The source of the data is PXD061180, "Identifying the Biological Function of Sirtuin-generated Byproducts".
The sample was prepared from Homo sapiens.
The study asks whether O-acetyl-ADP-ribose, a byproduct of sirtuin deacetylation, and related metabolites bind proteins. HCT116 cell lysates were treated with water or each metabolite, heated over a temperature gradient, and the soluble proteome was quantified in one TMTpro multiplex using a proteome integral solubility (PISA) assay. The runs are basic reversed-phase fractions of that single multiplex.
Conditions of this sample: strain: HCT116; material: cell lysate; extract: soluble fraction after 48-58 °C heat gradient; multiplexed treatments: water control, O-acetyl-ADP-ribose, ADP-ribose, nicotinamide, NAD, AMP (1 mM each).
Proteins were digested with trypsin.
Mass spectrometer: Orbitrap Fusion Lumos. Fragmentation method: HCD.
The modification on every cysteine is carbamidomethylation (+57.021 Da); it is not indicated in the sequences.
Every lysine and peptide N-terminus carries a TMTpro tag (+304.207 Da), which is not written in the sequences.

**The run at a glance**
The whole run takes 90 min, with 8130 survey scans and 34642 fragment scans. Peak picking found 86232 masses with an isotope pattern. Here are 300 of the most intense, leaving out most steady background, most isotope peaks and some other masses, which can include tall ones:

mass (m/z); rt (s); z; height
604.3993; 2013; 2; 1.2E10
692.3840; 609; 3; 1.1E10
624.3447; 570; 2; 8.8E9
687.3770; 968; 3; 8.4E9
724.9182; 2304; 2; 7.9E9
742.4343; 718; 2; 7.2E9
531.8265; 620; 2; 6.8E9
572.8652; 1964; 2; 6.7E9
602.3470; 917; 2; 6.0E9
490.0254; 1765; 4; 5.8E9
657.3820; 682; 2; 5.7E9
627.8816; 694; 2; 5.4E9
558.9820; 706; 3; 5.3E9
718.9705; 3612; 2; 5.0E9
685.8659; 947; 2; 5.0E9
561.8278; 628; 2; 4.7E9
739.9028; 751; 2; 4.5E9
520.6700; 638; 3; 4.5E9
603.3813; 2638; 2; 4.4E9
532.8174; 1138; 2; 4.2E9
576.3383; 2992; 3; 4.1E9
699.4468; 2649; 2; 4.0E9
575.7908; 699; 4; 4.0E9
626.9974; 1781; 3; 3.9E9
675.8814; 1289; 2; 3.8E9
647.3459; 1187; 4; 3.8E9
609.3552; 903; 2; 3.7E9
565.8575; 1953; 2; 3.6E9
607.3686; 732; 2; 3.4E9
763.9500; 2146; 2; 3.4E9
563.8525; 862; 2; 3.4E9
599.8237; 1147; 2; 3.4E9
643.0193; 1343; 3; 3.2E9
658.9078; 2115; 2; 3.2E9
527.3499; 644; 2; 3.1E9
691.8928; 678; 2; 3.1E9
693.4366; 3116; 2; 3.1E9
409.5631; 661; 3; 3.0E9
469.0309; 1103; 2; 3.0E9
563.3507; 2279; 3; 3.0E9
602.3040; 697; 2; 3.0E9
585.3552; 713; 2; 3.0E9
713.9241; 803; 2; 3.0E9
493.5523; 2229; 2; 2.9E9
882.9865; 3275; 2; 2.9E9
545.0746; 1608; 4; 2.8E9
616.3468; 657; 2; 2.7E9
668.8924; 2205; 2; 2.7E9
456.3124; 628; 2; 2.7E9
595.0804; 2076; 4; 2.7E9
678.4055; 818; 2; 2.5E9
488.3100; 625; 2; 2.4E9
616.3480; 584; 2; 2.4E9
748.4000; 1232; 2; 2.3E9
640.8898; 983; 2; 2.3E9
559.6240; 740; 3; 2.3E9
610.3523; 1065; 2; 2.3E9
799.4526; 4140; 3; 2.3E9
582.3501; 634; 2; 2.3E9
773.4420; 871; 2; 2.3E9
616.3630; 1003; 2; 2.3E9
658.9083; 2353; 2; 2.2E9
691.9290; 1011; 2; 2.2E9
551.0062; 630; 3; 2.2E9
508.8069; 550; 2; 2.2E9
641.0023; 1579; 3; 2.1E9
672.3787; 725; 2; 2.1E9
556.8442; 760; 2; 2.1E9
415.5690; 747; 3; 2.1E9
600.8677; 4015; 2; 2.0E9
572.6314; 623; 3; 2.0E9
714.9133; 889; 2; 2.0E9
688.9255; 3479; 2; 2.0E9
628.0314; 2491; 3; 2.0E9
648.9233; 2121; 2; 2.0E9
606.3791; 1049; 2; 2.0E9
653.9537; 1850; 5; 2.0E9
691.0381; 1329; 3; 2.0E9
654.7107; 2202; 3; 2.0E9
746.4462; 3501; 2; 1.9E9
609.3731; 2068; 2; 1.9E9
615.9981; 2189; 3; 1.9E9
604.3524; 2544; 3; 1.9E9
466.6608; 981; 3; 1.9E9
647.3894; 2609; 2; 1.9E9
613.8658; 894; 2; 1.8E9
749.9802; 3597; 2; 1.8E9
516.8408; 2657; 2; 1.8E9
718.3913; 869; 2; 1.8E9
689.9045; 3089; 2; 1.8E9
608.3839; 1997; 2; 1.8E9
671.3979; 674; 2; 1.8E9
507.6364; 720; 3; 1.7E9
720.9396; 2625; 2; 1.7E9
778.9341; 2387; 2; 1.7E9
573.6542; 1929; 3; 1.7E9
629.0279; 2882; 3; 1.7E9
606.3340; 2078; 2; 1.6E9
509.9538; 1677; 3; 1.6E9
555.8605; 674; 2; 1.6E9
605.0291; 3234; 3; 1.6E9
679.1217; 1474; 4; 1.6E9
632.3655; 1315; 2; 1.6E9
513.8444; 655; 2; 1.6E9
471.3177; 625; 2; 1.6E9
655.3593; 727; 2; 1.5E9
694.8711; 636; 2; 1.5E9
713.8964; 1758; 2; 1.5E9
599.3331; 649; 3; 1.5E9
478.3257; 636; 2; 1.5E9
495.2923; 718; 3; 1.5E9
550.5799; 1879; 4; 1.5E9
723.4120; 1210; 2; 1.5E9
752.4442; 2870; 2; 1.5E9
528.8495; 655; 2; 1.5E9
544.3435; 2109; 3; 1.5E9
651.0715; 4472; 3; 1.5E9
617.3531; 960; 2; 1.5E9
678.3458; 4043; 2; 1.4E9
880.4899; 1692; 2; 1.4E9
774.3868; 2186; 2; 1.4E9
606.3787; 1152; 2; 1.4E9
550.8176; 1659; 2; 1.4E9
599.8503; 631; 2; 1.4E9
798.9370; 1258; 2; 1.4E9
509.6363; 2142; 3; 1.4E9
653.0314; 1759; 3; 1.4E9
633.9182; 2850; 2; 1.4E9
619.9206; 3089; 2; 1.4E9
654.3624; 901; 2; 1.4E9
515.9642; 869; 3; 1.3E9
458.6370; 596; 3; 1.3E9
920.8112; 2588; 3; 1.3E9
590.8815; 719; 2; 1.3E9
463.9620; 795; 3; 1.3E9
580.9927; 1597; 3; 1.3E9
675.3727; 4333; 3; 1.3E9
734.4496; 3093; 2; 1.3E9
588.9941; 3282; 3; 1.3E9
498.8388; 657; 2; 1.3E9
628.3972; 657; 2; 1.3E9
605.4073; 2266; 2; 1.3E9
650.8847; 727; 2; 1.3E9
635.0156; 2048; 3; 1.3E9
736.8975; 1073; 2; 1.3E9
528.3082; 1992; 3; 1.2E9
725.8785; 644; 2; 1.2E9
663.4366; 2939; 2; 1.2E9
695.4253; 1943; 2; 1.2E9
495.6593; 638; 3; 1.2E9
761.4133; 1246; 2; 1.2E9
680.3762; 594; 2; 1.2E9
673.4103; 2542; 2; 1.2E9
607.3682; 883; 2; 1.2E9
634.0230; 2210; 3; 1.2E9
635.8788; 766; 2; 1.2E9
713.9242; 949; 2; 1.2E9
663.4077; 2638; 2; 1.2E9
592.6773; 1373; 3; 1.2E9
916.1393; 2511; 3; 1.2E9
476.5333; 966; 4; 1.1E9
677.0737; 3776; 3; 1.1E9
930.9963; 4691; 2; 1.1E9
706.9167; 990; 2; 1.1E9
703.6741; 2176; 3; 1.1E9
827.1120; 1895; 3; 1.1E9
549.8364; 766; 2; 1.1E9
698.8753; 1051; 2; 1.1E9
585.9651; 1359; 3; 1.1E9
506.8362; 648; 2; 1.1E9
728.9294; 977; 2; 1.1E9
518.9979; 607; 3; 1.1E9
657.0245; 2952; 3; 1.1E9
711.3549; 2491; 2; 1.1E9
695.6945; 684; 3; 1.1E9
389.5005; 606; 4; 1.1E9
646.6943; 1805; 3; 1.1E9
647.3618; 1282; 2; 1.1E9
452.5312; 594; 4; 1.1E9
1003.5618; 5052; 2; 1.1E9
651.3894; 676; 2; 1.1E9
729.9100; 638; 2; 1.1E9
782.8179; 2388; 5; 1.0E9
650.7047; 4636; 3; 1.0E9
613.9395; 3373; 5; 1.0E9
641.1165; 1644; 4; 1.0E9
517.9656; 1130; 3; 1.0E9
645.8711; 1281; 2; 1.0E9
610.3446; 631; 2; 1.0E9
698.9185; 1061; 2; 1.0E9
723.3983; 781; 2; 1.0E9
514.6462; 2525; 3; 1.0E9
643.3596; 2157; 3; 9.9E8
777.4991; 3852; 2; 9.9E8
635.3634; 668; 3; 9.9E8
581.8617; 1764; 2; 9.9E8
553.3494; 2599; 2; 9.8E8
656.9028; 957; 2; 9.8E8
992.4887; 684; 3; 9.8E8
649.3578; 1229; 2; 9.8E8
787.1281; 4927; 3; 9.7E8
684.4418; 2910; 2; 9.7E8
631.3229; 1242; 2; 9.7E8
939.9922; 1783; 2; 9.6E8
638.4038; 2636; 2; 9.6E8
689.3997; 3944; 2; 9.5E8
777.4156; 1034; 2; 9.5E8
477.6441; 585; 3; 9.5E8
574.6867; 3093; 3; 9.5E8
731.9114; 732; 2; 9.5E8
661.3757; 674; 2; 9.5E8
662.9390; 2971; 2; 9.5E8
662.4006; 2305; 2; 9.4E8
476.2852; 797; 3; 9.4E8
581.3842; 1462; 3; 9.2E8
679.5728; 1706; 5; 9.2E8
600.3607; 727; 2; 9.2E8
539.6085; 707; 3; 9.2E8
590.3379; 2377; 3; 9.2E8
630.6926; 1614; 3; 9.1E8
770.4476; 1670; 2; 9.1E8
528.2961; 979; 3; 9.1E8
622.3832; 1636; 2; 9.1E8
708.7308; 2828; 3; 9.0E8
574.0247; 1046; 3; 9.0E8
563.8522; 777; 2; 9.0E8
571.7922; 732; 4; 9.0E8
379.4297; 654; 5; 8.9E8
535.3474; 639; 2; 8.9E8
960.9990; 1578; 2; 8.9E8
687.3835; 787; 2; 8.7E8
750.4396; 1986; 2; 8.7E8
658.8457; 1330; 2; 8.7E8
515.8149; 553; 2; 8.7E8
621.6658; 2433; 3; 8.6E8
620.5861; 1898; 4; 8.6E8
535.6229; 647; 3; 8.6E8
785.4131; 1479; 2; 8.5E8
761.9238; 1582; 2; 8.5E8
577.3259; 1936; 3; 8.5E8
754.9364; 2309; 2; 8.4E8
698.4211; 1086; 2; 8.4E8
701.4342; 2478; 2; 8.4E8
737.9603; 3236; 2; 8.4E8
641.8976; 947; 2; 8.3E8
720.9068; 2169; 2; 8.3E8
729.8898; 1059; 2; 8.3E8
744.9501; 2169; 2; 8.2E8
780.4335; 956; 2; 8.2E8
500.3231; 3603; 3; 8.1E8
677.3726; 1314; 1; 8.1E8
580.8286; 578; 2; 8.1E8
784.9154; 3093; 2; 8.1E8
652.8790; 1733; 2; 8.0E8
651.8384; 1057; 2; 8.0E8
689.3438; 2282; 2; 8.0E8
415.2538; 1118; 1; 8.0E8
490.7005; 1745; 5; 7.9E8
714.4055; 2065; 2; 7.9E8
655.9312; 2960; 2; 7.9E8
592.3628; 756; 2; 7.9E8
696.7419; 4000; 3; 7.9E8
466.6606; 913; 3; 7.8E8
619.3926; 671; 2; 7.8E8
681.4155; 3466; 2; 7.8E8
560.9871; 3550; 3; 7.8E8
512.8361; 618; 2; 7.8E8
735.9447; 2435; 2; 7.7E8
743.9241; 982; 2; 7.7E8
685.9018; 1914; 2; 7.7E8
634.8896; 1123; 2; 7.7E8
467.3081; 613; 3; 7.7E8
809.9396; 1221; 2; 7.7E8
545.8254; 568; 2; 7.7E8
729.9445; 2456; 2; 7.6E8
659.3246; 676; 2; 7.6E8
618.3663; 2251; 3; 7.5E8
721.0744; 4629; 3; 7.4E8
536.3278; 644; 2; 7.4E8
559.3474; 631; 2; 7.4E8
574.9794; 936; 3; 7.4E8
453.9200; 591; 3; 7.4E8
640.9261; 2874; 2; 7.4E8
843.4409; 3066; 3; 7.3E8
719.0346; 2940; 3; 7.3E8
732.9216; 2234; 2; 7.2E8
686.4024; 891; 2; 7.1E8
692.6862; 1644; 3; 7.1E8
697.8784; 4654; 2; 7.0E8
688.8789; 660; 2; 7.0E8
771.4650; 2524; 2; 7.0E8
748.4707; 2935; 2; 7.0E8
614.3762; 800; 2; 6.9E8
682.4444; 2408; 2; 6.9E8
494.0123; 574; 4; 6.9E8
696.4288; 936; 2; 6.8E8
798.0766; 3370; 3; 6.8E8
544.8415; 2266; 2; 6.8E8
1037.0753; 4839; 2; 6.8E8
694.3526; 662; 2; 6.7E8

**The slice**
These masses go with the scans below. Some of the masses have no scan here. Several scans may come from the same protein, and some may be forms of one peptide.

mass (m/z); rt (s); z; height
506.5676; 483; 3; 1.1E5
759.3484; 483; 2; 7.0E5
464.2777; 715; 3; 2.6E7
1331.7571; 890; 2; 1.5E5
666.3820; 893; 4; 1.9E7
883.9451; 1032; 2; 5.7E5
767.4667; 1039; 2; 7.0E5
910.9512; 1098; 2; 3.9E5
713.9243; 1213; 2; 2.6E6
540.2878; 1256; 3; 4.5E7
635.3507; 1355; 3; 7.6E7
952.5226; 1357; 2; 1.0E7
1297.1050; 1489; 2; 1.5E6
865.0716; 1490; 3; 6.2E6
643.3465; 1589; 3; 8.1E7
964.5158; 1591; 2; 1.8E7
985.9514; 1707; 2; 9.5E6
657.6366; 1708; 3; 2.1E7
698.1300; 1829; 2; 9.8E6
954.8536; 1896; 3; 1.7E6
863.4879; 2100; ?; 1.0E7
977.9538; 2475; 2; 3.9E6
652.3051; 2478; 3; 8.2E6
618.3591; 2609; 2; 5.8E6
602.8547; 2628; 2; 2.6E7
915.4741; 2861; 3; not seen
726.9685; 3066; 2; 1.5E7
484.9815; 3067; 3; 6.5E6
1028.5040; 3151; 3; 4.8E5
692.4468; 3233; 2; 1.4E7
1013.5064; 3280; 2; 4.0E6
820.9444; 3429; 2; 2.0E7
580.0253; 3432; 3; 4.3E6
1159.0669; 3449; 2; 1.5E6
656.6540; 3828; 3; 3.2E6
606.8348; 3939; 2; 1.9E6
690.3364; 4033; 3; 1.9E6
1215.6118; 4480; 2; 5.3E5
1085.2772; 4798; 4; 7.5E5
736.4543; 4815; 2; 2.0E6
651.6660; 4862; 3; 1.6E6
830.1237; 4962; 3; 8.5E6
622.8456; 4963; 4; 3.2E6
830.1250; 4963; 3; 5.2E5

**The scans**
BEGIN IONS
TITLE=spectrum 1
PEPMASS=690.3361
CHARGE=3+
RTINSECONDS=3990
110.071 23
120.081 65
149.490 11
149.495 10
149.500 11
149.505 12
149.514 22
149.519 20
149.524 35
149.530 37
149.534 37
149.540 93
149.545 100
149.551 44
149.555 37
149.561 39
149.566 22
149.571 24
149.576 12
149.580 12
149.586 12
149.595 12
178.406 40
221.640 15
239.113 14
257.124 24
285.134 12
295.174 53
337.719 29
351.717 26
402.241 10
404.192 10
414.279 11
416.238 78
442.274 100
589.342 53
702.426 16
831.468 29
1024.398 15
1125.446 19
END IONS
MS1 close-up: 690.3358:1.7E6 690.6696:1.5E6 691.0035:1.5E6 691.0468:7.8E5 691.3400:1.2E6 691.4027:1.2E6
Top hit: HFIEITDDQFDFHT
ID confidence: 99%
Other possibilities: nothing close
Source protein: N-alpha-acetyltransferase 15, NatA auxiliary subunit (NAA15, Q9BXJ9)
Peak annotations: 110.071 = imm. H, 120.081 = imm. F, 221.640 = b1²⁺, 239.113 = y2-H2O, 257.124 = y2, 285.134 = int. FH, 295.174 = b2²⁺, 351.717 = b3²⁺, 404.192 = y3, 414.279 = a1, 416.238 = b4²⁺, 442.274 = b1, 589.342 = b2, 702.426 = b3, 831.468 = b4, 1024.398 = y8, 1125.446 = y9

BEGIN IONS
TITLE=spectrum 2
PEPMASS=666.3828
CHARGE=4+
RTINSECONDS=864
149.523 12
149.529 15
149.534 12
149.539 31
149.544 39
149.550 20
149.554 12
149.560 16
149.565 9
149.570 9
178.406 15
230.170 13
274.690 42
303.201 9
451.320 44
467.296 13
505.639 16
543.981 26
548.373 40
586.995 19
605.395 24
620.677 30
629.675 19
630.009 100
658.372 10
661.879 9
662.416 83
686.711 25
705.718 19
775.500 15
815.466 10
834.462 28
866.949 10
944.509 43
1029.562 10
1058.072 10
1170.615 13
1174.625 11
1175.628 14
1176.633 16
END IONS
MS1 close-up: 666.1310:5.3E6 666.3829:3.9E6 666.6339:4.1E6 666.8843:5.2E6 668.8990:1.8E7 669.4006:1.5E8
Top hit: KKDDDDEEIGGPK
ID confidence: 99%
Other possibilities: nothing close
Source protein: N-alpha-acetyltransferase 15, NatA auxiliary subunit (NAA15, Q9BXJ9)
Peak annotations: 274.690 = y2²⁺, 303.201 = y3²⁺, 451.320 = y1, 467.296 = b4³⁺, 505.639 = b5³⁺, 543.981 = b6³⁺, 548.373 = y2, 586.995 = b7³⁺, 605.395 = y3, 630.009 = b8³⁺, 661.879 = p-H2O⁴⁺, 662.416 = y4, 686.711 = b10³⁺, 705.718 = b11³⁺, 775.500 = y5, 815.466 = b6²⁺, 944.509 = b8²⁺, 1029.562 = b10²⁺, 1058.072 = b11²⁺

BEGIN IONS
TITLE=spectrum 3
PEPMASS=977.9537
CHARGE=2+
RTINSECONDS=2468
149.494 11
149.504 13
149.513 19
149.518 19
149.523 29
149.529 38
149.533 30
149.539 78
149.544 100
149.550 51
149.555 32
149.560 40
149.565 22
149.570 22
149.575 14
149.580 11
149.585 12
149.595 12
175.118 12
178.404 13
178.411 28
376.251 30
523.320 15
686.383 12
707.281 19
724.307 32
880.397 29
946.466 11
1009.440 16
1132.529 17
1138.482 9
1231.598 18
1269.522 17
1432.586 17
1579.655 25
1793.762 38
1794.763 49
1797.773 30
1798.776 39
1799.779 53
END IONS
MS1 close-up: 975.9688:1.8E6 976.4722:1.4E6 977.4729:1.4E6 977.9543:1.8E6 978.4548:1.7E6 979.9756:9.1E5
Top hit: AFYMEEGVPYCER
ID confidence: 99%
Other possibilities: nothing close
Source protein: PDZ and LIM domain protein 7 (PDLIM7, Q9NR12)
Peak annotations: 175.118 = y1, 376.251 = b1, 523.320 = b2, 686.383 = b3, 707.281 = y5-NH3, 724.307 = y5, 880.397 = y7, 946.466 = b5, 1009.440 = y8, 1132.529 = b7, 1138.482 = y9, 1231.598 = b8, 1269.522 = y10, 1432.586 = y11, 1579.655 = y12

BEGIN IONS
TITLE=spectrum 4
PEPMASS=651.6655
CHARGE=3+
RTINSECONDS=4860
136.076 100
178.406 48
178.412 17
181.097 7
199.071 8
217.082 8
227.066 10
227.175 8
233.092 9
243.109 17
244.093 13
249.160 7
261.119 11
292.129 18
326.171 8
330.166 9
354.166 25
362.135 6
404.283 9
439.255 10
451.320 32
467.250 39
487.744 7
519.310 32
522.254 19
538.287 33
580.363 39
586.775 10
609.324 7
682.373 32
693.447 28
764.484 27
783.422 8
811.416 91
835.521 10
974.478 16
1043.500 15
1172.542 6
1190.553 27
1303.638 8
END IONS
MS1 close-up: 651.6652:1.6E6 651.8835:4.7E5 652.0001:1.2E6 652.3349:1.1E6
Top hit: VDYEYSELLLYQN
ID confidence: 99%
Other possibilities: nothing close
Source protein: N-alpha-acetyltransferase 15, NatA auxiliary subunit (NAA15, Q9BXJ9)
Peak annotations: 136.076 = imm. Y, 199.071 = int. SE-H2O, 217.082 = int. SE, 227.175 = int. LL, 243.109 = y2-H2O, 244.093 = y2-NH3, 261.119 = y2, 292.129 = int. YQ, 330.166 = int. SEL, 404.283 = b1, 519.310 = b2, 682.373 = b3, 783.422 = a4, 811.416 = b4, 974.478 = b5, 1043.500 = b6-H2O, 1172.542 = b7-H2O, 1190.553 = b7, 1303.638 = b8

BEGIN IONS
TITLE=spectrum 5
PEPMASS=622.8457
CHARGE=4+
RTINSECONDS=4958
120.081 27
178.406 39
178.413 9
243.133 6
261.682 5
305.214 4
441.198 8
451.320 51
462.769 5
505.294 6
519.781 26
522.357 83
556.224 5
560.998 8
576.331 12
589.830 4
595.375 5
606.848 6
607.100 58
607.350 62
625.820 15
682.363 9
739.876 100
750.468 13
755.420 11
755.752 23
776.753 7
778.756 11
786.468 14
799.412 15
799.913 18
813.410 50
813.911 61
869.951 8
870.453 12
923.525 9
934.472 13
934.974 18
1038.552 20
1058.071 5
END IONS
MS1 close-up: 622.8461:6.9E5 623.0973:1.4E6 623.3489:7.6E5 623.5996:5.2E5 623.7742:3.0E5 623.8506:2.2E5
Top hit: AEAPLHDPDLDFLEVAK
ID confidence: 99%
Other possibilities: nothing close
Source protein: Uncharacterized protein KIAA1671 (KIAA1671, Q9BY89)
Peak annotations: 120.081 = imm. F, 243.133 = int. LE, 261.682 = y2²⁺, 305.214 = tag ion, 441.198 = int. DPDL, 451.320 = y1, 505.294 = b2, 519.781 = b7²⁺, 522.357 = y2, 576.331 = b3, 625.820 = b9²⁺, 682.363 = b10²⁺, 739.876 = b11²⁺, 750.468 = y4, 786.468 = b5, 813.410 = b12²⁺, 813.911 = b12²⁺ M+1, 869.951 = b13²⁺, 870.453 = b13²⁺ M+1, 923.525 = b6, 934.472 = b14²⁺, 934.974 = b14²⁺ M+1, 1038.552 = b7

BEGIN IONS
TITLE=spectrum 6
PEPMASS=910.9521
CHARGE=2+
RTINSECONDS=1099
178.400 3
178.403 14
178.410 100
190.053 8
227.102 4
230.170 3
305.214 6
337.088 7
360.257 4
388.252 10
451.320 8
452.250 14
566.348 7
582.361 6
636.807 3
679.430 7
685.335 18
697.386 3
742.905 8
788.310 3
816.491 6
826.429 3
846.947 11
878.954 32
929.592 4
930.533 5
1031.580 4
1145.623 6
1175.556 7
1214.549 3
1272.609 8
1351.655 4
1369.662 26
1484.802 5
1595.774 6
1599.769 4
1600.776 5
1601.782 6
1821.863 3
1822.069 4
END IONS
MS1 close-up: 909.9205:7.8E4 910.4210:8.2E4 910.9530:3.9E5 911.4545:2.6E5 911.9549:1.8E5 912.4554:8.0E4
Top hit: M[Oxidation]PPGYEEDMK
ID confidence: 90%
Other possibilities: nothing close
Source protein: N-alpha-acetyltransferase 15, NatA auxiliary subunit (NAA15, Q9BXJ9)
Peak annotations: 305.214 = tag ion, 451.320 = y1, 452.250 = b1, 582.361 = y2, 636.807 = y8²⁺, 685.335 = y9²⁺, 697.386 = y3, 826.429 = y4, 878.954 = p-CH4SO²⁺, 1175.556 = y7, 1272.609 = y8, 1351.655 = y9-H2O, 1369.662 = y9

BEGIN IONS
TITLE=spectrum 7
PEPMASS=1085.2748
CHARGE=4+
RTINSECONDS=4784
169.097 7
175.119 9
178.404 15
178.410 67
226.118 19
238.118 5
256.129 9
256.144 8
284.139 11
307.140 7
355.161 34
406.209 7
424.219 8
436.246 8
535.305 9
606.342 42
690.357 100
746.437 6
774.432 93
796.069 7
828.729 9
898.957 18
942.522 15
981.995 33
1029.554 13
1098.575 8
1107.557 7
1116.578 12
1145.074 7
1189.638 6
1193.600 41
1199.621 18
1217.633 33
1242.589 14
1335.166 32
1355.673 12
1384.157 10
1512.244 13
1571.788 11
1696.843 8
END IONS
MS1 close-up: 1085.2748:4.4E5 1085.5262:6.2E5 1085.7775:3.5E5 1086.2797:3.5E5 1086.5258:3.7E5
Top hit: TEAPAPASSTPQEPWPGPTAPS[Phospho]PTSRPPWAVDPAFAER
ID confidence: 85%
Other possibilities: nothing close
Source protein: PDZ and LIM domain protein 7 (PDLIM7, Q9NR12)
Peak annotations: 169.097 = int. AP, 175.119 = y1, 226.118 = int. PQ, 238.118 = int. PAS-H2O, 256.129 = int. PAS, 256.144 = int. PW-CO, 284.139 = int. PW, 355.161 = int. PQE, 424.219 = int. PAPAS, 535.305 = b2, 606.342 = b3, 690.357 = y6, 746.437 = a5, 774.432 = b5, 828.729 = y23³⁺, 898.957 = y16²⁺, 942.522 = b7, 981.995 = y18-H3PO4²⁺, 1029.554 = b8, 1098.575 = b9-H2O, 1116.578 = b9, 1145.074 = y22-H3PO4²⁺, 1189.638 = a10, 1193.600 = y23-H3PO4²⁺, 1199.621 = b10-H2O, 1217.633 = b10, 1242.589 = y23²⁺, 1335.166 = y25-H3PO4²⁺, 1355.673 = y12, 1384.157 = y25²⁺, 1512.244 = y28-H3PO4²⁺, 1571.788 = b13

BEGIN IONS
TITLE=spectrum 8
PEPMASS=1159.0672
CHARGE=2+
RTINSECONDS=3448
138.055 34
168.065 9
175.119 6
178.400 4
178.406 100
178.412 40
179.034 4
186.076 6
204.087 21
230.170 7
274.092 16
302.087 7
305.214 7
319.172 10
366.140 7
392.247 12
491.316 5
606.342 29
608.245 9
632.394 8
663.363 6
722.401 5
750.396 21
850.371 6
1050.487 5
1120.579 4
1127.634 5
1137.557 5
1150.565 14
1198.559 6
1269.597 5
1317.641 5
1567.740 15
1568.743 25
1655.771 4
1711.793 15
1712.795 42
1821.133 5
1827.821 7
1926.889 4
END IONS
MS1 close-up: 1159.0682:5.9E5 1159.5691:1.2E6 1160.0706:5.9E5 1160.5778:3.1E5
Top hit: SVDGSPTTAFTVLECEGSR
ID confidence: 99%
Other possibilities: nothing close
Source protein: SH3KBP1-binding protein 1 (SHKBP1, Q8TBC3)
Peak annotations: 175.119 = y1, 305.214 = tag ion, 319.172 = y3, 392.247 = b1, 491.316 = b2, 606.342 = b3, 608.245 = y5, 663.363 = b4, 722.401 = a5, 750.396 = b5, 850.371 = y7, 1050.487 = y9, 1120.579 = b9, 1150.565 = p-NH3²⁺, 1567.740 = y14, 1568.743 = y14 M+1, 1711.793 = y16

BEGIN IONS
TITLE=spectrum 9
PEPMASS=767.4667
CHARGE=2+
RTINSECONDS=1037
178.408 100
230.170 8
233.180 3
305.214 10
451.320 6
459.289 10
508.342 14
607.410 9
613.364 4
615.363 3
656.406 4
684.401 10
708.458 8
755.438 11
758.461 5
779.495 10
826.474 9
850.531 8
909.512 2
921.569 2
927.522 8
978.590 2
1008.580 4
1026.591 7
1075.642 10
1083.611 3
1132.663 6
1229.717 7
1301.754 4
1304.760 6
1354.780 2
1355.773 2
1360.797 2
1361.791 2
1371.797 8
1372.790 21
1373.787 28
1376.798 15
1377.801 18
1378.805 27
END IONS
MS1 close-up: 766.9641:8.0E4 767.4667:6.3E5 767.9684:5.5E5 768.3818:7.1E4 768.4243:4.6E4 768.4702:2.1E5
Top hit: PGPGAAATVGK
ID confidence: 99%
Other possibilities: nothing close
Source protein: Uncharacterized protein KIAA1671 (KIAA1671, Q9BY89)
Peak annotations: 305.214 = tag ion, 451.320 = y1, 459.289 = b2, 508.342 = y2, 607.410 = y3, 613.364 = b4, 656.406 = a5, 684.401 = b5, 708.458 = y4, 755.438 = b6, 758.461 = p-H2O²⁺, 779.495 = y5, 826.474 = b7, 850.531 = y6, 909.512 = b8-H2O, 921.569 = y7, 927.522 = b8, 978.590 = y8, 1008.580 = b9-H2O, 1026.591 = b9, 1075.642 = y9, 1083.611 = b10, 1132.663 = y10

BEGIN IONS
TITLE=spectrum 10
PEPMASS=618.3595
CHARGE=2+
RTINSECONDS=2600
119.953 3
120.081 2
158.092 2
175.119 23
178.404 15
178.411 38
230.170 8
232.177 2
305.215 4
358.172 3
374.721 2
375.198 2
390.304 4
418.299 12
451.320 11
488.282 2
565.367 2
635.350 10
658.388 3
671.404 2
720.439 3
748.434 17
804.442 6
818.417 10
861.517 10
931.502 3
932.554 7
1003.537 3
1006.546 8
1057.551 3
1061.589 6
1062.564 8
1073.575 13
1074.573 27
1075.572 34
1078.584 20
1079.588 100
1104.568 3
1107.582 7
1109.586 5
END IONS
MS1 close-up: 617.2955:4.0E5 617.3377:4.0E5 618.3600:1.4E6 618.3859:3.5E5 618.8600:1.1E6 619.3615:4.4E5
Top hit: LCGLLAER
ID confidence: 99%
Other possibilities: nothing close
Source protein: Macrophage migration inhibitory factor (MIF, P14174)
Peak annotations: 158.092 = y1-NH3, 175.119 = y1, 305.215 = tag ion, 358.172 = y3-NH3, 375.198 = y3, 390.304 = a1, 418.299 = b1, 488.282 = y4, 635.350 = b3, 658.388 = y6, 720.439 = a4, 748.434 = b4, 818.417 = y7, 861.517 = b5, 932.554 = b6, 1061.589 = b7

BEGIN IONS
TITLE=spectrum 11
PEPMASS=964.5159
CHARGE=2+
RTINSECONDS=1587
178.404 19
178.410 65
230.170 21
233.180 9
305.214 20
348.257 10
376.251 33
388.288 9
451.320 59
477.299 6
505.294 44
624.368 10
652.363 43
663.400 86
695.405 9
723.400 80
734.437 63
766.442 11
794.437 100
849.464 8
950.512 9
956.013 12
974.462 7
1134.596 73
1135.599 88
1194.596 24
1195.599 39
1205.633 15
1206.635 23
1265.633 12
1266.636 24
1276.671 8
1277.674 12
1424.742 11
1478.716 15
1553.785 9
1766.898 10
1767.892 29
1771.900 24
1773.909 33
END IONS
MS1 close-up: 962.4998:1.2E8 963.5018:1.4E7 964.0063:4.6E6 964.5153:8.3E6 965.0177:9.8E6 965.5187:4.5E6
Top hit: AEFAAPSTDAPDK
ID confidence: 99%
Other possibilities: nothing close
Source protein: Exosome complex component RRP43 (EXOSC8, Q96B26)
Peak annotations: 305.214 = tag ion, 348.257 = a1, 376.251 = b1, 451.320 = y1, 477.299 = a2, 505.294 = b2, 624.368 = a3, 652.363 = b3, 663.400 = y3, 695.405 = a4, 723.400 = b4, 734.437 = y4, 766.442 = a5, 794.437 = b5, 849.464 = y5, 950.512 = y6, 1134.596 = y8, 1135.599 = y8 M+1, 1194.596 = b9, 1205.633 = y9, 1265.633 = b10, 1276.671 = y10, 1277.674 = y10 M+1

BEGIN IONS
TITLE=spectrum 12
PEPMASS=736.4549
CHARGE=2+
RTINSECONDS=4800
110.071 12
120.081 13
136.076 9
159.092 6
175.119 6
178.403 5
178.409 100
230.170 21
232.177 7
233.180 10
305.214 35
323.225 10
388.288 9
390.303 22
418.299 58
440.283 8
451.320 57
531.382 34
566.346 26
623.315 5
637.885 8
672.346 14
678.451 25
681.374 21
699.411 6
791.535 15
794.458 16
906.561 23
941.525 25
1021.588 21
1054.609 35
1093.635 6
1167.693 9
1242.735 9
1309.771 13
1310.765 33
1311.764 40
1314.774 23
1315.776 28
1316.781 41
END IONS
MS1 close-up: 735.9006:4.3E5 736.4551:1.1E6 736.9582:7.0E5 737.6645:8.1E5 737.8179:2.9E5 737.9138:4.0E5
Top hit: ILFLDDK
ID confidence: 99%
Other possibilities: nothing close
Source protein: Histone-lysine N-methyltransferase SETDB1 (SETDB1, Q15047)
Peak annotations: 120.081 = imm. F, 305.214 = tag ion, 390.303 = a1, 418.299 = b1, 451.320 = y1, 531.382 = b2, 566.346 = y2, 678.451 = b3, 681.374 = y3, 791.535 = b4, 794.458 = y4, 906.561 = b5, 941.525 = y5, 1021.588 = b6, 1054.609 = y6

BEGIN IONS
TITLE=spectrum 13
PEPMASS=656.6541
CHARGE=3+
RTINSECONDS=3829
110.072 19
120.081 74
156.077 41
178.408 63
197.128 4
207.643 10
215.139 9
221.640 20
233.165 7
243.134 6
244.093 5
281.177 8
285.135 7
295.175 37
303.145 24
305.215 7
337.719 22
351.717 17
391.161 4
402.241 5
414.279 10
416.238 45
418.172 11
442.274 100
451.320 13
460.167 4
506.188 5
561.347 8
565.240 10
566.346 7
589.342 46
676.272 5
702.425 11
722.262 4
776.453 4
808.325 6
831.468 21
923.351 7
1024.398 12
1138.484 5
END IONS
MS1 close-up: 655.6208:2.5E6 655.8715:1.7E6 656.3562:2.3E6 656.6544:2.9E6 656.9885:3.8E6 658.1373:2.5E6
Compared with scan 1, this peptide measures about 101.05 Da lighter. Recurring here: that scan's b1, b1²⁺, b2, b2²⁺, b3, b3²⁺, b4 and b4²⁺. Moved by the same mass: that scan's y2 to 156.077 (y1 here), y3 to 303.145 (y2 here), y8 to 923.351 (y7 here), y9 to 1024.398 (y8 here).
Top hit: HFIEITDDQFDFH
ID confidence: 99%
Other possibilities: nothing close
Source protein: N-alpha-acetyltransferase 15, NatA auxiliary subunit (NAA15, Q9BXJ9)
Peak annotations: 110.072 = imm. H, 120.081 = imm. F, 156.077 = y1, 197.128 = int. IT-H2O, 215.139 = int. IT, 221.640 = b1²⁺, 243.134 = int. IE, 244.093 = int. DQ, 285.135 = y2-H2O, 295.175 = b2²⁺, 303.145 = y2, 305.215 = tag ion, 351.717 = b3²⁺, 391.161 = int. DQF, 414.279 = a1, 416.238 = b4²⁺, 418.172 = y3, 442.274 = b1, 460.167 = int. TDDQ, 506.188 = int. DDQF, 561.347 = a2, 565.240 = y4, 589.342 = b2, 676.272 = y5-NH3, 702.425 = b3, 808.325 = y6, 831.468 = b4, 923.351 = y7, 1024.398 = y8

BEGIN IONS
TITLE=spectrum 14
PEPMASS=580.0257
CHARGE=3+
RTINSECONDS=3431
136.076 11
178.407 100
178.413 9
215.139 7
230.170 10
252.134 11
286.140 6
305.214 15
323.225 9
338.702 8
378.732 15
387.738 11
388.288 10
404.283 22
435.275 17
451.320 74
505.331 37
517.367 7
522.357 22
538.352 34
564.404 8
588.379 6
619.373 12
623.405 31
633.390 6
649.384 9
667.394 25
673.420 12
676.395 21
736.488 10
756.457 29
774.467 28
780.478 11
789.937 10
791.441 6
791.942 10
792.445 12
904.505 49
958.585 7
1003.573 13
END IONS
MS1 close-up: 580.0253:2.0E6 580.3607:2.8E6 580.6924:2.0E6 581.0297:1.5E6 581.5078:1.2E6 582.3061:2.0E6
Top hit: SIPATLALESK
ID confidence: 99%
Other possibilities: nothing close
Source protein: Syntaxin-binding protein 4 (STXBP4, Q6ZWJ1)
Peak annotations: 305.214 = tag ion, 451.320 = y1, 505.331 = b2, 538.352 = y2, 649.384 = y3-H2O, 667.394 = y3, 673.420 = b4, 756.457 = b5-H2O, 774.467 = b5, 780.478 = y4, 958.585 = b7

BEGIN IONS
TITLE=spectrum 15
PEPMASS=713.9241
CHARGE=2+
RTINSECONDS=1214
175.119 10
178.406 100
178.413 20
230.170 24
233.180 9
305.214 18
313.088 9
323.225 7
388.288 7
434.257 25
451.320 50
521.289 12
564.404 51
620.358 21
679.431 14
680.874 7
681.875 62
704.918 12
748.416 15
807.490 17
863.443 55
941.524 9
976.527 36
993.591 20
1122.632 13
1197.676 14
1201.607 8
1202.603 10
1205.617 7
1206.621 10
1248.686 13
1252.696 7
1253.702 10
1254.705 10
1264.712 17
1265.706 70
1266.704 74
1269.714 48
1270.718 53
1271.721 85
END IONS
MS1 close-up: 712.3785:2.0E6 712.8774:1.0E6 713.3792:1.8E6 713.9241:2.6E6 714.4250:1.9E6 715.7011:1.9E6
Top hit: ESVQDLK
ID confidence: 99%
Other possibilities: nothing close
Source protein: Syntaxin-binding protein 4 (STXBP4, Q6ZWJ1)
Peak annotations: 305.214 = tag ion, 434.257 = b1, 451.320 = y1, 521.289 = b2, 564.404 = y2, 620.358 = b3, 679.431 = y3, 704.918 = p-H2O²⁺, 748.416 = b4, 807.490 = y4, 863.443 = b5, 976.527 = b6, 993.591 = y6

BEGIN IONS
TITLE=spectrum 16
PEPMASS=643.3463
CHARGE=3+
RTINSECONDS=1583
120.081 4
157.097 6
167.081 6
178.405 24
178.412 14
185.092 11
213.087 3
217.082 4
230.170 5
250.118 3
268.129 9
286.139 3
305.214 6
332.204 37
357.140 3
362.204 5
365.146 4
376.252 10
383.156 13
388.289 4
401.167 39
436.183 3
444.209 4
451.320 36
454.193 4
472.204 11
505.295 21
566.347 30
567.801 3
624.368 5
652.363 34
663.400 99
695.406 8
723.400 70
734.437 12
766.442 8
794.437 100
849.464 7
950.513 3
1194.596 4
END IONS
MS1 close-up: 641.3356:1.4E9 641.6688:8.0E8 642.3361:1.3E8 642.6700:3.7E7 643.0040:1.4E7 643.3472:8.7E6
Same neutral mass as scan 11, at another charge and at about the same time. The peaks in common include that scan's b4, b5, b9, y1, y3, y4, y5 and y6.
Top hit: AEFAAPSTDAPDK
ID confidence: 99%
Other possibilities: nothing close
Source protein: Exosome complex component RRP43 (EXOSC8, Q96B26)
Peak annotations: 120.081 = imm. F, 157.097 = int. PS-CO, 167.081 = int. PS-H2O, 185.092 = int. PS, 213.087 = int. PD, 217.082 = int. TD, 268.129 = int. PST-H2O, 286.139 = int. PST, 305.214 = tag ion, 332.204 = y3²⁺, 376.252 = b1, 401.167 = int. PSTD, 451.320 = y1, 472.204 = int. PSTDA, 505.295 = b2, 566.347 = y2, 567.801 = y8²⁺, 624.368 = a3, 652.363 = b3, 663.400 = y3, 695.406 = a4, 723.400 = b4, 734.437 = y4, 766.442 = a5, 794.437 = b5, 849.464 = y5, 950.513 = y6, 1194.596 = b9

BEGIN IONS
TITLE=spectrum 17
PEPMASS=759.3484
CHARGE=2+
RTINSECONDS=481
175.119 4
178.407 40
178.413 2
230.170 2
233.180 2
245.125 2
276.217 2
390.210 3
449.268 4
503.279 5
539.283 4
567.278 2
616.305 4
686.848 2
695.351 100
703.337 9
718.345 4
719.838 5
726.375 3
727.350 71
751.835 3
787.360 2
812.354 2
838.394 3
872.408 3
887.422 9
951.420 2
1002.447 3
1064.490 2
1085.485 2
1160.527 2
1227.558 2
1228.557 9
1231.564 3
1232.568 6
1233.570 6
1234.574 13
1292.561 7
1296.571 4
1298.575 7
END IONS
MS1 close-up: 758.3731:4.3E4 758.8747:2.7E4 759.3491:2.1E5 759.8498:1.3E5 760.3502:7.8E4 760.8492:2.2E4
Top hit: M[Oxidation]DM[Oxidation]TSPEQSR
ID confidence: 90%
Other possibilities: nothing close
Source protein: Chromosome alignment-maintaining phosphoprotein 1 (CHAMP1, Q96JM3)
Peak annotations: 175.119 = y1, 245.125 = y2-NH3, 390.210 = y3, 503.279 = b2-CH4SO, 539.283 = a2, 567.278 = b2, 616.305 = y5, 703.337 = y6, 727.350 = p-CH4SO²⁺, 787.360 = y7-NH3, 838.394 = b5-CH4SO, 887.422 = y8-CH4SO, 951.420 = y8, 1002.447 = y9-CH4SO, 1064.490 = b7-CH4SO

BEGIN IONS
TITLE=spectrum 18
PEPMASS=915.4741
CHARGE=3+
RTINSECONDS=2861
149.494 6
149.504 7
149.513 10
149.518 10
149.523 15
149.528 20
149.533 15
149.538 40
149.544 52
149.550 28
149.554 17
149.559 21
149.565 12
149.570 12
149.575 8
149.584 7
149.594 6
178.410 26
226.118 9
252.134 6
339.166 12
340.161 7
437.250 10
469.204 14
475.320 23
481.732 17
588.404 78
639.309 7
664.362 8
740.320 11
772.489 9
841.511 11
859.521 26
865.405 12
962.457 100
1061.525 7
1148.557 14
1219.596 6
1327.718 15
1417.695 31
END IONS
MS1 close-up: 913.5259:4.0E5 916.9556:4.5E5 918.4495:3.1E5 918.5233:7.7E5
Top hit: GLIPSSPQNEPTASVPPESDVYR
ID confidence: 99%
Other possibilities: nothing close
Source protein: Isoform 2 of PDZ and LIM domain protein 3 (PDLIM3, Q53GG5-2)
Peak annotations: 226.118 = int. PQ, 340.161 = int. PQN, 437.250 = y3, 469.204 = int. PQNE, 475.320 = b2, 481.732 = y8²⁺, 588.404 = b3, 639.309 = y5, 772.489 = b5, 841.511 = b6-H2O, 859.521 = b6, 865.405 = y7, 962.457 = y8, 1061.525 = y9, 1148.557 = y10, 1219.596 = y11, 1327.718 = b10, 1417.695 = y13

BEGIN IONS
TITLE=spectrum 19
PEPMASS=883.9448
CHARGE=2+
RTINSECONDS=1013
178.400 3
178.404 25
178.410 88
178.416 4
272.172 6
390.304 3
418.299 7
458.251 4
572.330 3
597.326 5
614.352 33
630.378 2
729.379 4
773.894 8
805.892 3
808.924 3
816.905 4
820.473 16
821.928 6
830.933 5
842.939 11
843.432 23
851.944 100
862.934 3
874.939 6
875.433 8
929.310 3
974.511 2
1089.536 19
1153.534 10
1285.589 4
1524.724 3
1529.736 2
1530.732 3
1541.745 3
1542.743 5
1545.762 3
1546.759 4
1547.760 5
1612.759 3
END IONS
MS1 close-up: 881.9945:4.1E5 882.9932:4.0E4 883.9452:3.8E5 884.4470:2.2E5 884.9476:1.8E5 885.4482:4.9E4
Top hit: LM[Oxidation]ENTEDWRPR
ID confidence: 80%
Other possibilities: nothing close
Source protein: PDZ and LIM domain protein 7 (PDLIM7, Q9NR12), if the peptide is right
Peak annotations: 272.172 = y2, 390.304 = a1, 418.299 = b1, 597.326 = y4-NH3, 614.352 = y4, 630.378 = b3-CH4SO, 729.379 = y5, 851.944 = p-CH4SO²⁺, 874.939 = p-H2O²⁺, 875.433 = p-NH3²⁺, 974.511 = b6-CH4SO, 1089.536 = b7-CH4SO, 1153.534 = b7, 1285.589 = y10-CH4SO

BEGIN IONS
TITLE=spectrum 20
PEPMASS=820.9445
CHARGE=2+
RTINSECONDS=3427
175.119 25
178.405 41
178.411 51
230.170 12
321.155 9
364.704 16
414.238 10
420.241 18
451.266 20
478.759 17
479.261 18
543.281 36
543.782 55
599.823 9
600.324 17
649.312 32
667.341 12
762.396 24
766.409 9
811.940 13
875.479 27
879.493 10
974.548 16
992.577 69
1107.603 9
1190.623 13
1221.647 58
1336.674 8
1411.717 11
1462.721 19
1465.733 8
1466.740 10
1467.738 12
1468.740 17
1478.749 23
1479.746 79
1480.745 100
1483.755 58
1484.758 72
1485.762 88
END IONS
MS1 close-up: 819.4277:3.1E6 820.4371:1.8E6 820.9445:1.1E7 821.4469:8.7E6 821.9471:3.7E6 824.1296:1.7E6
Top hit: DNDLLVSELYR
ID confidence: 99%
Other possibilities: nothing close
Source protein: SH3KBP1-binding protein 1 (SHKBP1, Q8TBC3)
Peak annotations: 175.119 = y1, 321.155 = y2-NH3, 420.241 = b1, 451.266 = y3, 649.312 = b3, 667.341 = y5, 762.396 = b4, 766.409 = y6, 811.940 = p-H2O²⁺, 875.479 = b5, 879.493 = y7, 974.548 = b6, 992.577 = y8, 1107.603 = y9, 1190.623 = b8, 1221.647 = y10

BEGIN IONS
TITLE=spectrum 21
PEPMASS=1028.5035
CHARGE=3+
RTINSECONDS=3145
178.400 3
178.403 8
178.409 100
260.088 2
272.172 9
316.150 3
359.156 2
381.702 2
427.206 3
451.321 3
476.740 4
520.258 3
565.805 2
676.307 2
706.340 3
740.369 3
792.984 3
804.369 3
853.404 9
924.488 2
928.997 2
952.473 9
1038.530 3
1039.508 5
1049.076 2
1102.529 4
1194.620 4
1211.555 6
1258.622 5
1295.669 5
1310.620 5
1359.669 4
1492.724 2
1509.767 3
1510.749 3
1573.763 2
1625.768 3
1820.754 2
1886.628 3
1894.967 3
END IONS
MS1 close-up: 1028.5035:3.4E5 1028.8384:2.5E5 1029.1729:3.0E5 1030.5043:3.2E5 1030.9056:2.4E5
Top hit: TSACEVSGDVTVDVTGVNALQGM[Oxidation]AEPR
ID confidence: 99%
Other possibilities: nothing close
Source protein: A-kinase anchor protein 13 (AKAP13, Q12802)
Peak annotations: 260.088 = int. SGD, 272.172 = y2, 316.150 = int. EVS, 359.156 = int. VSGD, 676.307 = y6, 740.369 = y7-CH4SO, 804.369 = y7, 853.404 = b5, 924.488 = y9-CH4SO, 952.473 = b6, 1038.530 = y10-CH4SO, 1039.508 = b7, 1102.529 = y10, 1194.620 = y12-CH4SO, 1211.555 = b9, 1258.622 = y12, 1295.669 = y13-CH4SO, 1310.620 = b10, 1359.669 = y13, 1492.724 = b12-H2O, 1509.767 = y15-CH4SO, 1510.749 = b12, 1573.763 = y15, 1625.768 = b13

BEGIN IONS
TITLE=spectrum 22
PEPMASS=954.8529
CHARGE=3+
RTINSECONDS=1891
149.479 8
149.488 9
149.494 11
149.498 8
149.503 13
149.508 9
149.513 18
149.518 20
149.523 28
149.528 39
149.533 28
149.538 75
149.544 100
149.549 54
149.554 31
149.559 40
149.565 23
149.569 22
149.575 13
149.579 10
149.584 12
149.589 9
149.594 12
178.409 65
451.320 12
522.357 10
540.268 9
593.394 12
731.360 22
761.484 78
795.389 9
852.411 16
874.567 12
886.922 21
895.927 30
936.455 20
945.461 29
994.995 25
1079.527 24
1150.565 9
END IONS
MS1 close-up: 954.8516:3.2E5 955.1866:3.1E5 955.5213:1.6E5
Top hit: SREESADAPVDQNSVVIPAAAK
ID confidence: 99%
Other possibilities: nothing close
Source protein: A-kinase anchor protein 13 (AKAP13, Q12802)
Peak annotations: 451.320 = y1, 522.357 = y2, 540.268 = b7²⁺, 593.394 = y3, 731.360 = b11²⁺, 761.484 = y5, 795.389 = b12²⁺, 852.411 = b13²⁺, 874.567 = y6, 886.922 = b14-H2O²⁺, 895.927 = b14²⁺, 936.455 = b15-H2O²⁺, 945.461 = b15²⁺, 994.995 = b16²⁺, 1079.527 = b7, 1150.565 = b8

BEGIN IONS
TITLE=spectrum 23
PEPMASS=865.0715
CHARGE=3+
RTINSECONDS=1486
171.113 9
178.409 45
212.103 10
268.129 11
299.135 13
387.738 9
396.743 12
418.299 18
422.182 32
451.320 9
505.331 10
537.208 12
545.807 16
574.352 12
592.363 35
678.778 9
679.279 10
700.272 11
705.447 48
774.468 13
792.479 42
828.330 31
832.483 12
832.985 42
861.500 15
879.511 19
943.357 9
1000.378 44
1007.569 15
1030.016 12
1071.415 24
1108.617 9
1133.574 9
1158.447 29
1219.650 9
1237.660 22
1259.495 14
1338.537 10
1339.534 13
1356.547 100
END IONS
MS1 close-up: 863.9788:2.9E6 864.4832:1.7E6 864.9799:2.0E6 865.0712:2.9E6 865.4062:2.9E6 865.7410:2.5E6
Top hit: LSSLSSQTEPTSAGDQYDCSR
ID confidence: 99%
Other possibilities: nothing close
Source protein: Uncharacterized protein KIAA1671 (KIAA1671, Q9BY89)
Peak annotations: 418.299 = b1, 422.182 = y3, 505.331 = b2, 537.208 = y4, 574.352 = b3-H2O, 592.363 = b3, 678.778 = y12²⁺, 679.279 = y12²⁺ M+1, 700.272 = y5, 705.447 = b4, 774.468 = b5-H2O, 792.479 = b5, 828.330 = y6, 861.500 = b6-H2O, 879.511 = b6, 943.357 = y7, 1000.378 = y8, 1007.569 = b7, 1071.415 = y9, 1108.617 = b8, 1158.447 = y10, 1219.650 = b9-H2O, 1237.660 = b9, 1259.495 = y11, 1338.537 = y12-H2O, 1339.534 = y12-H2O M+1, 1356.547 = y12

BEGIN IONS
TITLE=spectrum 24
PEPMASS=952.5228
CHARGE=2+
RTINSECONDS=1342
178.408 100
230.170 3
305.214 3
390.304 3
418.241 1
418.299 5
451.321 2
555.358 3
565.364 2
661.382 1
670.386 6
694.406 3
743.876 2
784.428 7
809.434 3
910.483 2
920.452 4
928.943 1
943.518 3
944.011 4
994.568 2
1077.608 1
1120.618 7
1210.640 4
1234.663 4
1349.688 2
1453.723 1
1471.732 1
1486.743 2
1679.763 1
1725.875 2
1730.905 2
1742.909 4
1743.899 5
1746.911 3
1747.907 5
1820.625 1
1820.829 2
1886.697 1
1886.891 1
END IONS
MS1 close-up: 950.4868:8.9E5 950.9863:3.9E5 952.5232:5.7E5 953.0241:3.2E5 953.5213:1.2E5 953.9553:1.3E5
Top hit: LHDNPLTDENK
ID confidence: 99%
Other possibilities: nothing close
Source protein: N-alpha-acetyltransferase 15, NatA auxiliary subunit (NAA15, Q9BXJ9)
Peak annotations: 305.214 = tag ion, 390.304 = a1, 418.299 = b1, 451.321 = y1, 555.358 = b2, 565.364 = y2, 670.386 = b3, 694.406 = y3, 743.876 = y10²⁺, 784.428 = b4, 809.434 = y4, 910.483 = y5, 943.518 = p-H2O²⁺, 944.011 = p-NH3²⁺, 994.568 = b6, 1077.608 = b7-H2O, 1120.618 = y7, 1210.640 = b8, 1234.663 = y8, 1349.688 = y9, 1453.723 = b10, 1486.743 = y10

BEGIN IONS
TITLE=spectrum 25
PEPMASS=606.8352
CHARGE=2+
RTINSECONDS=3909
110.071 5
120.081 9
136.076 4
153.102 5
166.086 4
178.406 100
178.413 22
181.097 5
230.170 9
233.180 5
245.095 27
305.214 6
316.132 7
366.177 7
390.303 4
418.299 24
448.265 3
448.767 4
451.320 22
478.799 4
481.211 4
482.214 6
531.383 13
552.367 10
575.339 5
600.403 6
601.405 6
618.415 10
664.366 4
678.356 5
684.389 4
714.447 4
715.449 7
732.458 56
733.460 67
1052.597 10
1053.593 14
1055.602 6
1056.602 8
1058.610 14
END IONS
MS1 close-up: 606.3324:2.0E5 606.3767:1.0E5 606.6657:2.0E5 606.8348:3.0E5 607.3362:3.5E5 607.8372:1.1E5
Top hit: LLSNPM[Oxidation]AF
ID confidence: 98%
Other possibilities: nothing close
Source protein: Serine/threonine-protein kinase Nek3 (NEK3, P51956)
Peak annotations: 120.081 = imm. F, 166.086 = y1, 305.214 = tag ion, 316.132 = int. PM[Oxidation]A, 390.303 = a1, 418.299 = b1, 481.211 = y4, 531.383 = b2, 600.403 = b3-H2O, 618.415 = b3, 714.447 = b4-H2O, 732.458 = b4

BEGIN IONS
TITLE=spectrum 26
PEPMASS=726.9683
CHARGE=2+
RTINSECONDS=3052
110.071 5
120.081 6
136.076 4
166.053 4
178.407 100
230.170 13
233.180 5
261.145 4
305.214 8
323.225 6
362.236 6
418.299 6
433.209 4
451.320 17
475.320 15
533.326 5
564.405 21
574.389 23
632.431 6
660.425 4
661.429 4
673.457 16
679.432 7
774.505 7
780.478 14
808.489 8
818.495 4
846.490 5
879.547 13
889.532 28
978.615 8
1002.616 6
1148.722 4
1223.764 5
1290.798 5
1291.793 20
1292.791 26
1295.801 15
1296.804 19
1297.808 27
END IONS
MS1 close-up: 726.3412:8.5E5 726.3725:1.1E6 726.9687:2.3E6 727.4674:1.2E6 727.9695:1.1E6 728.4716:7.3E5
Top hit: GLVVTDLK
ID confidence: 99%
Other possibilities: nothing close
Source protein: Chitinase domain-containing protein 1 (CHID1, Q9BWS9)
Peak annotations: 305.214 = tag ion, 362.236 = b1, 451.320 = y1, 475.320 = b2, 564.405 = y2, 574.389 = b3, 673.457 = b4, 679.432 = y3, 774.505 = b5, 780.478 = y4, 879.547 = y5, 889.532 = b6, 978.615 = y6, 1002.616 = b7

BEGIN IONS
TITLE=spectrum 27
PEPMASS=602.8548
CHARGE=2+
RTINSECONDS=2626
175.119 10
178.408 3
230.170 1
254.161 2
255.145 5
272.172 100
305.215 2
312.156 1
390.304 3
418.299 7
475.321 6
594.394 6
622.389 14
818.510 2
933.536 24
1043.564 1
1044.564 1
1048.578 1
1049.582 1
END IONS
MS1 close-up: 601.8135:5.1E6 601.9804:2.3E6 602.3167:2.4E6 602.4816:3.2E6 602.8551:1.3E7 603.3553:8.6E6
Top hit: LGFPVDPR
ID confidence: 99%
Other possibilities: nothing close
Source protein: BTB/POZ domain-containing protein KCTD3 (KCTD3, Q9Y597)
Peak annotations: 175.119 = y1, 254.161 = y2-H2O, 255.145 = y2-NH3, 272.172 = y2, 305.215 = tag ion, 312.156 = int. PVD, 390.304 = a1, 418.299 = b1, 475.321 = b2, 594.394 = a3, 622.389 = b3, 818.510 = b5, 933.536 = b6

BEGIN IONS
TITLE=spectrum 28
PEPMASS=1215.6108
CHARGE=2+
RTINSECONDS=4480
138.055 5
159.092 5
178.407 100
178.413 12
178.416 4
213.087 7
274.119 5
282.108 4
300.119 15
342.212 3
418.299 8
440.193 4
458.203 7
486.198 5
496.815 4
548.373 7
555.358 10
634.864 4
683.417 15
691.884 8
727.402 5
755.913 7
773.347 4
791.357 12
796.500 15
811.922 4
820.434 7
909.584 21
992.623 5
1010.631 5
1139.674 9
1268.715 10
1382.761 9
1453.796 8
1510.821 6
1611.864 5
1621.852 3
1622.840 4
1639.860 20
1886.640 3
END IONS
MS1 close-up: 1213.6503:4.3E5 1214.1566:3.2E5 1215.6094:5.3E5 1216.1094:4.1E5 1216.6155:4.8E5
Top hit: LHQLLTEENAGEPDSWSSL
ID confidence: 99%
Other possibilities: nothing close
Source protein: A-kinase anchor protein 13 (AKAP13, Q12802)
Peak annotations: 159.092 = imm. W, 213.087 = int. PD, 274.119 = int. SW, 282.108 = int. PDS-H2O, 300.119 = int. PDS, 418.299 = b1, 486.198 = int. PDSW, 555.358 = b2, 683.417 = b3, 691.884 = b9²⁺, 727.402 = b10²⁺, 755.913 = b11²⁺, 773.347 = y7-H2O, 791.357 = y7, 796.500 = b4, 811.922 = b12-NH3²⁺, 820.434 = b12²⁺, 909.584 = b5, 992.623 = b6-H2O, 1010.631 = b6, 1139.674 = b7, 1268.715 = b8, 1382.761 = b9, 1453.796 = b10, 1510.821 = b11, 1611.864 = a12, 1621.852 = b12-H2O, 1622.840 = b12-NH3, 1639.860 = b12

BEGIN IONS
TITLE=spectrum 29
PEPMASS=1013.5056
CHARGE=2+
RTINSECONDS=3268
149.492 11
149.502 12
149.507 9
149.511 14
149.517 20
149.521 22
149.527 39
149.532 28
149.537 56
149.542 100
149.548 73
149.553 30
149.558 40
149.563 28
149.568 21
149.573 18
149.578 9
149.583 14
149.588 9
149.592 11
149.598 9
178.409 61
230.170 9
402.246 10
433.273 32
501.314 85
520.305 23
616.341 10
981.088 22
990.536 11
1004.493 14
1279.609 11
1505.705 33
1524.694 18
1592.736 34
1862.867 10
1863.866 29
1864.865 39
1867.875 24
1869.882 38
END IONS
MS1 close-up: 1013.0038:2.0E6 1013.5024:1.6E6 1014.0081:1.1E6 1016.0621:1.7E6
Top hit: QSPECENFLDVGLGR via the M+1 peak
ID confidence: 99%
Other possibilities: nothing close
Source protein: A-kinase anchor protein 13 (AKAP13, Q12802)
Peak annotations: 402.246 = y4, 433.273 = b1, 501.314 = y5, 520.305 = b2, 616.341 = y6, 990.536 = y9, 1004.493 = p-NH3²⁺, 1279.609 = y11, 1505.705 = y13, 1524.694 = b10, 1592.736 = y14

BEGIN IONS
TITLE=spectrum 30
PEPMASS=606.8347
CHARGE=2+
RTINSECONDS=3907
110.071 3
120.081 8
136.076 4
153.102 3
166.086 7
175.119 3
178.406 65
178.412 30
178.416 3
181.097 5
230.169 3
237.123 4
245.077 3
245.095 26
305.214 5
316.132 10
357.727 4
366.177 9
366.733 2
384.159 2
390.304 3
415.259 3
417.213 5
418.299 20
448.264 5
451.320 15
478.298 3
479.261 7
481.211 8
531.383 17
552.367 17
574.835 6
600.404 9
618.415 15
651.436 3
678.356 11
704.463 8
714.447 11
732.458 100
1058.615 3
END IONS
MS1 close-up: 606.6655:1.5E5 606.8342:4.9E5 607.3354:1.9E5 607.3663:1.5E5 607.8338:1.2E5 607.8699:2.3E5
The same precursor as scan 25 and at about the same time. Recurring here: scan 25's b1, b2, b3, b4, y1 and y4.
Top hit: LLSNPM[Oxidation]AF
ID confidence: 99%
Other possibilities: nothing close
Source protein: Serine/threonine-protein kinase Nek3 (NEK3, P51956)
Peak annotations: 120.081 = imm. F, 166.086 = y1, 237.123 = y2, 245.095 = int. PM[Oxidation], 305.214 = tag ion, 316.132 = int. PM[Oxidation]A, 384.159 = y3, 390.304 = a1, 417.213 = y4-CH4SO, 418.299 = b1, 481.211 = y4, 531.383 = b2, 574.835 = p-CH4SO²⁺, 600.404 = b3-H2O, 618.415 = b3, 704.463 = a4, 714.447 = b4-H2O, 732.458 = b4

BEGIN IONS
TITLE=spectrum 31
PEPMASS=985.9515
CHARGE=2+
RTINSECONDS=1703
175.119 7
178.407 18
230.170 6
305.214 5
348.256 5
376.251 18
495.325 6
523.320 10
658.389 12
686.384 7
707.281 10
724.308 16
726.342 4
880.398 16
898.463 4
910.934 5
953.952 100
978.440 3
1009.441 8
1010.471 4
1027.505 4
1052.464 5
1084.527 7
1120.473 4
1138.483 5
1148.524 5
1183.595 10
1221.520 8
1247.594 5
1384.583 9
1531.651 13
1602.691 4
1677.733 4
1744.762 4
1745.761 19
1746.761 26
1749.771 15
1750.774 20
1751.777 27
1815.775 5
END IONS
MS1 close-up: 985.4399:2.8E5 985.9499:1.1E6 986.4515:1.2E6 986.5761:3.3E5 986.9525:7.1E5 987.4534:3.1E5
Compared with scan 3, this peptide measures about 16.00 Da heavier. Shared peaks include that scan's b1, b2, b3, y1, y5, y7, y8 and y9. Moved by the same mass: that scan's b7 to 1148.524, b8 to 1247.594.
Top hit: AFYM[Oxidation]EEGVPYCER
ID confidence: 99%
Other possibilities: nothing close
Source protein: PDZ and LIM domain protein 7 (PDLIM7, Q9NR12)
Peak annotations: 175.119 = y1, 305.214 = tag ion, 348.256 = a1, 376.251 = b1, 495.325 = a2, 523.320 = b2, 658.389 = a3, 686.384 = b3, 707.281 = y5-NH3, 724.308 = y5, 880.398 = y7, 898.463 = b5-CH4SO, 953.952 = p-CH4SO²⁺, 1009.441 = y8, 1027.505 = b6-CH4SO, 1084.527 = b7-CH4SO, 1120.473 = y9-H2O, 1138.483 = y9, 1148.524 = b7, 1183.595 = b8-CH4SO, 1221.520 = y10-CH4SO, 1247.594 = b8, 1384.583 = y11-CH4SO, 1531.651 = y12-CH4SO

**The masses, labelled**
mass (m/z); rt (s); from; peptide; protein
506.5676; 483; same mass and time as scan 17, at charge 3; M[Oxidation]DM[Oxidation]TSPEQSR; CHAMP1
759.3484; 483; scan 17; M[Oxidation]DM[Oxidation]TSPEQSR; CHAMP1
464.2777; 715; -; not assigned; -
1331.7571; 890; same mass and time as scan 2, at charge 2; KKDDDDEEIGGPK; NAA15
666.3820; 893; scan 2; KKDDDDEEIGGPK; NAA15
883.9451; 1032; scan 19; LM[Oxidation]ENTEDWRPR (uncertain); PDLIM7, if the peptide is right
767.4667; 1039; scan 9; PGPGAAATVGK; KIAA1671
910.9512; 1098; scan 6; M[Oxidation]PPGYEEDMK; NAA15
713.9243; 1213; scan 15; ESVQDLK; STXBP4
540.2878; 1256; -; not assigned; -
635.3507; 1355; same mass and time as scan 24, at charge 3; LHDNPLTDENK; NAA15
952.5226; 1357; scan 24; LHDNPLTDENK; NAA15
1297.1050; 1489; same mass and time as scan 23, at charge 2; LSSLSSQTEPTSAGDQYDCSR; KIAA1671
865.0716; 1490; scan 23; LSSLSSQTEPTSAGDQYDCSR; KIAA1671
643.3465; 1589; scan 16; AEFAAPSTDAPDK; EXOSC8
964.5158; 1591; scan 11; AEFAAPSTDAPDK; EXOSC8
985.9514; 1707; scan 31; AFYM[Oxidation]EEGVPYCER; PDLIM7
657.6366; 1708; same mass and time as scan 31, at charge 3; AFYM[Oxidation]EEGVPYCER; PDLIM7
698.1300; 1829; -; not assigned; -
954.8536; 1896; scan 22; SREESADAPVDQNSVVIPAAAK; AKAP13
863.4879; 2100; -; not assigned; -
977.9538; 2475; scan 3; AFYMEEGVPYCER; PDLIM7
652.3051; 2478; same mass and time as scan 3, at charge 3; AFYMEEGVPYCER; PDLIM7
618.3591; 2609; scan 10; LCGLLAER; MIF
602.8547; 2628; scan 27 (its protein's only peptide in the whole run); LGFPVDPR; KCTD3 (rests on one peptide)
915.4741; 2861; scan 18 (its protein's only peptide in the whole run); GLIPSSPQNEPTASVPPESDVYR; PDLIM3 (rests on one peptide)
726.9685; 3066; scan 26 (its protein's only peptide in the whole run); GLVVTDLK; CHID1 (rests on one peptide)
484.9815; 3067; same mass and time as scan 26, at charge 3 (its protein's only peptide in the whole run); GLVVTDLK; CHID1 (rests on one peptide)
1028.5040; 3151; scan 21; TSACEVSGDVTVDVTGVNALQGM[Oxidation]AEPR; AKAP13
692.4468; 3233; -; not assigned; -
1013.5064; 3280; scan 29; QSPECENFLDVGLGR via the M+1 peak; AKAP13
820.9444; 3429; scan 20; DNDLLVSELYR; SHKBP1
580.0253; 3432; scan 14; SIPATLALESK; STXBP4
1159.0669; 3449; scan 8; SVDGSPTTAFTVLECEGSR; SHKBP1
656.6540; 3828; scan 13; HFIEITDDQFDFH; NAA15
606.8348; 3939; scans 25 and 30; LLSNPM[Oxidation]AF; NEK3
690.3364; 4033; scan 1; HFIEITDDQFDFHT; NAA15
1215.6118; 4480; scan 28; LHQLLTEENAGEPDSWSSL; AKAP13
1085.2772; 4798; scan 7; TEAPAPASSTPQEPWPGPTAPS[Phospho]PTSRPPWAVDPAFAER; PDLIM7
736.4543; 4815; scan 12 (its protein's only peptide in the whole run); ILFLDDK; SETDB1 (rests on one peptide)
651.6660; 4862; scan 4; VDYEYSELLLYQN; NAA15
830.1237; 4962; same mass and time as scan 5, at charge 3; AEAPLHDPDLDFLEVAK; KIAA1671
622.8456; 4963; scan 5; AEAPLHDPDLDFLEVAK; KIAA1671
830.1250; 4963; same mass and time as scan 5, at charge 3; AEAPLHDPDLDFLEVAK; KIAA1671

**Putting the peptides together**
- Scans 1, 2, 4, 6, 13 and 24: 6 peptides of N-alpha-acetyltransferase 15, NatA auxiliary subunit (NAA15, Q9BXJ9). These scans cover residues 185-197, 514-527, 568-578, 627-639 and 839-848 of its 866 residues.
- Scans 3, 7 and 31: 2 peptides of PDZ and LIM domain protein 7 (PDLIM7, Q9NR12). These scans cover residues 196-233 and 378-390 of its 457 residues. Scan 19 may belong here too.
- Scans 5, 9 and 23: 3 peptides of Uncharacterized protein KIAA1671 (KIAA1671, Q9BY89). These scans cover residues 256-266, 333-349 and 1572-1592 of its 1806 residues.
- Scans 8 and 20: 2 peptides of SH3KBP1-binding protein 1 (SHKBP1, Q8TBC3). These scans cover residues 360-370 and 536-554 of its 707 residues.
- Scans 14 and 15: 2 peptides of Syntaxin-binding protein 4 (STXBP4, Q6ZWJ1). These scans cover residues 397-403 and 473-483 of its 553 residues.
- Scans 21, 22, 28 and 29: 4 peptides of A-kinase anchor protein 13 (AKAP13, Q12802). These scans cover residues 215-233, 573-594, 1078-1104 and 1410-1424 of its 2813 residues.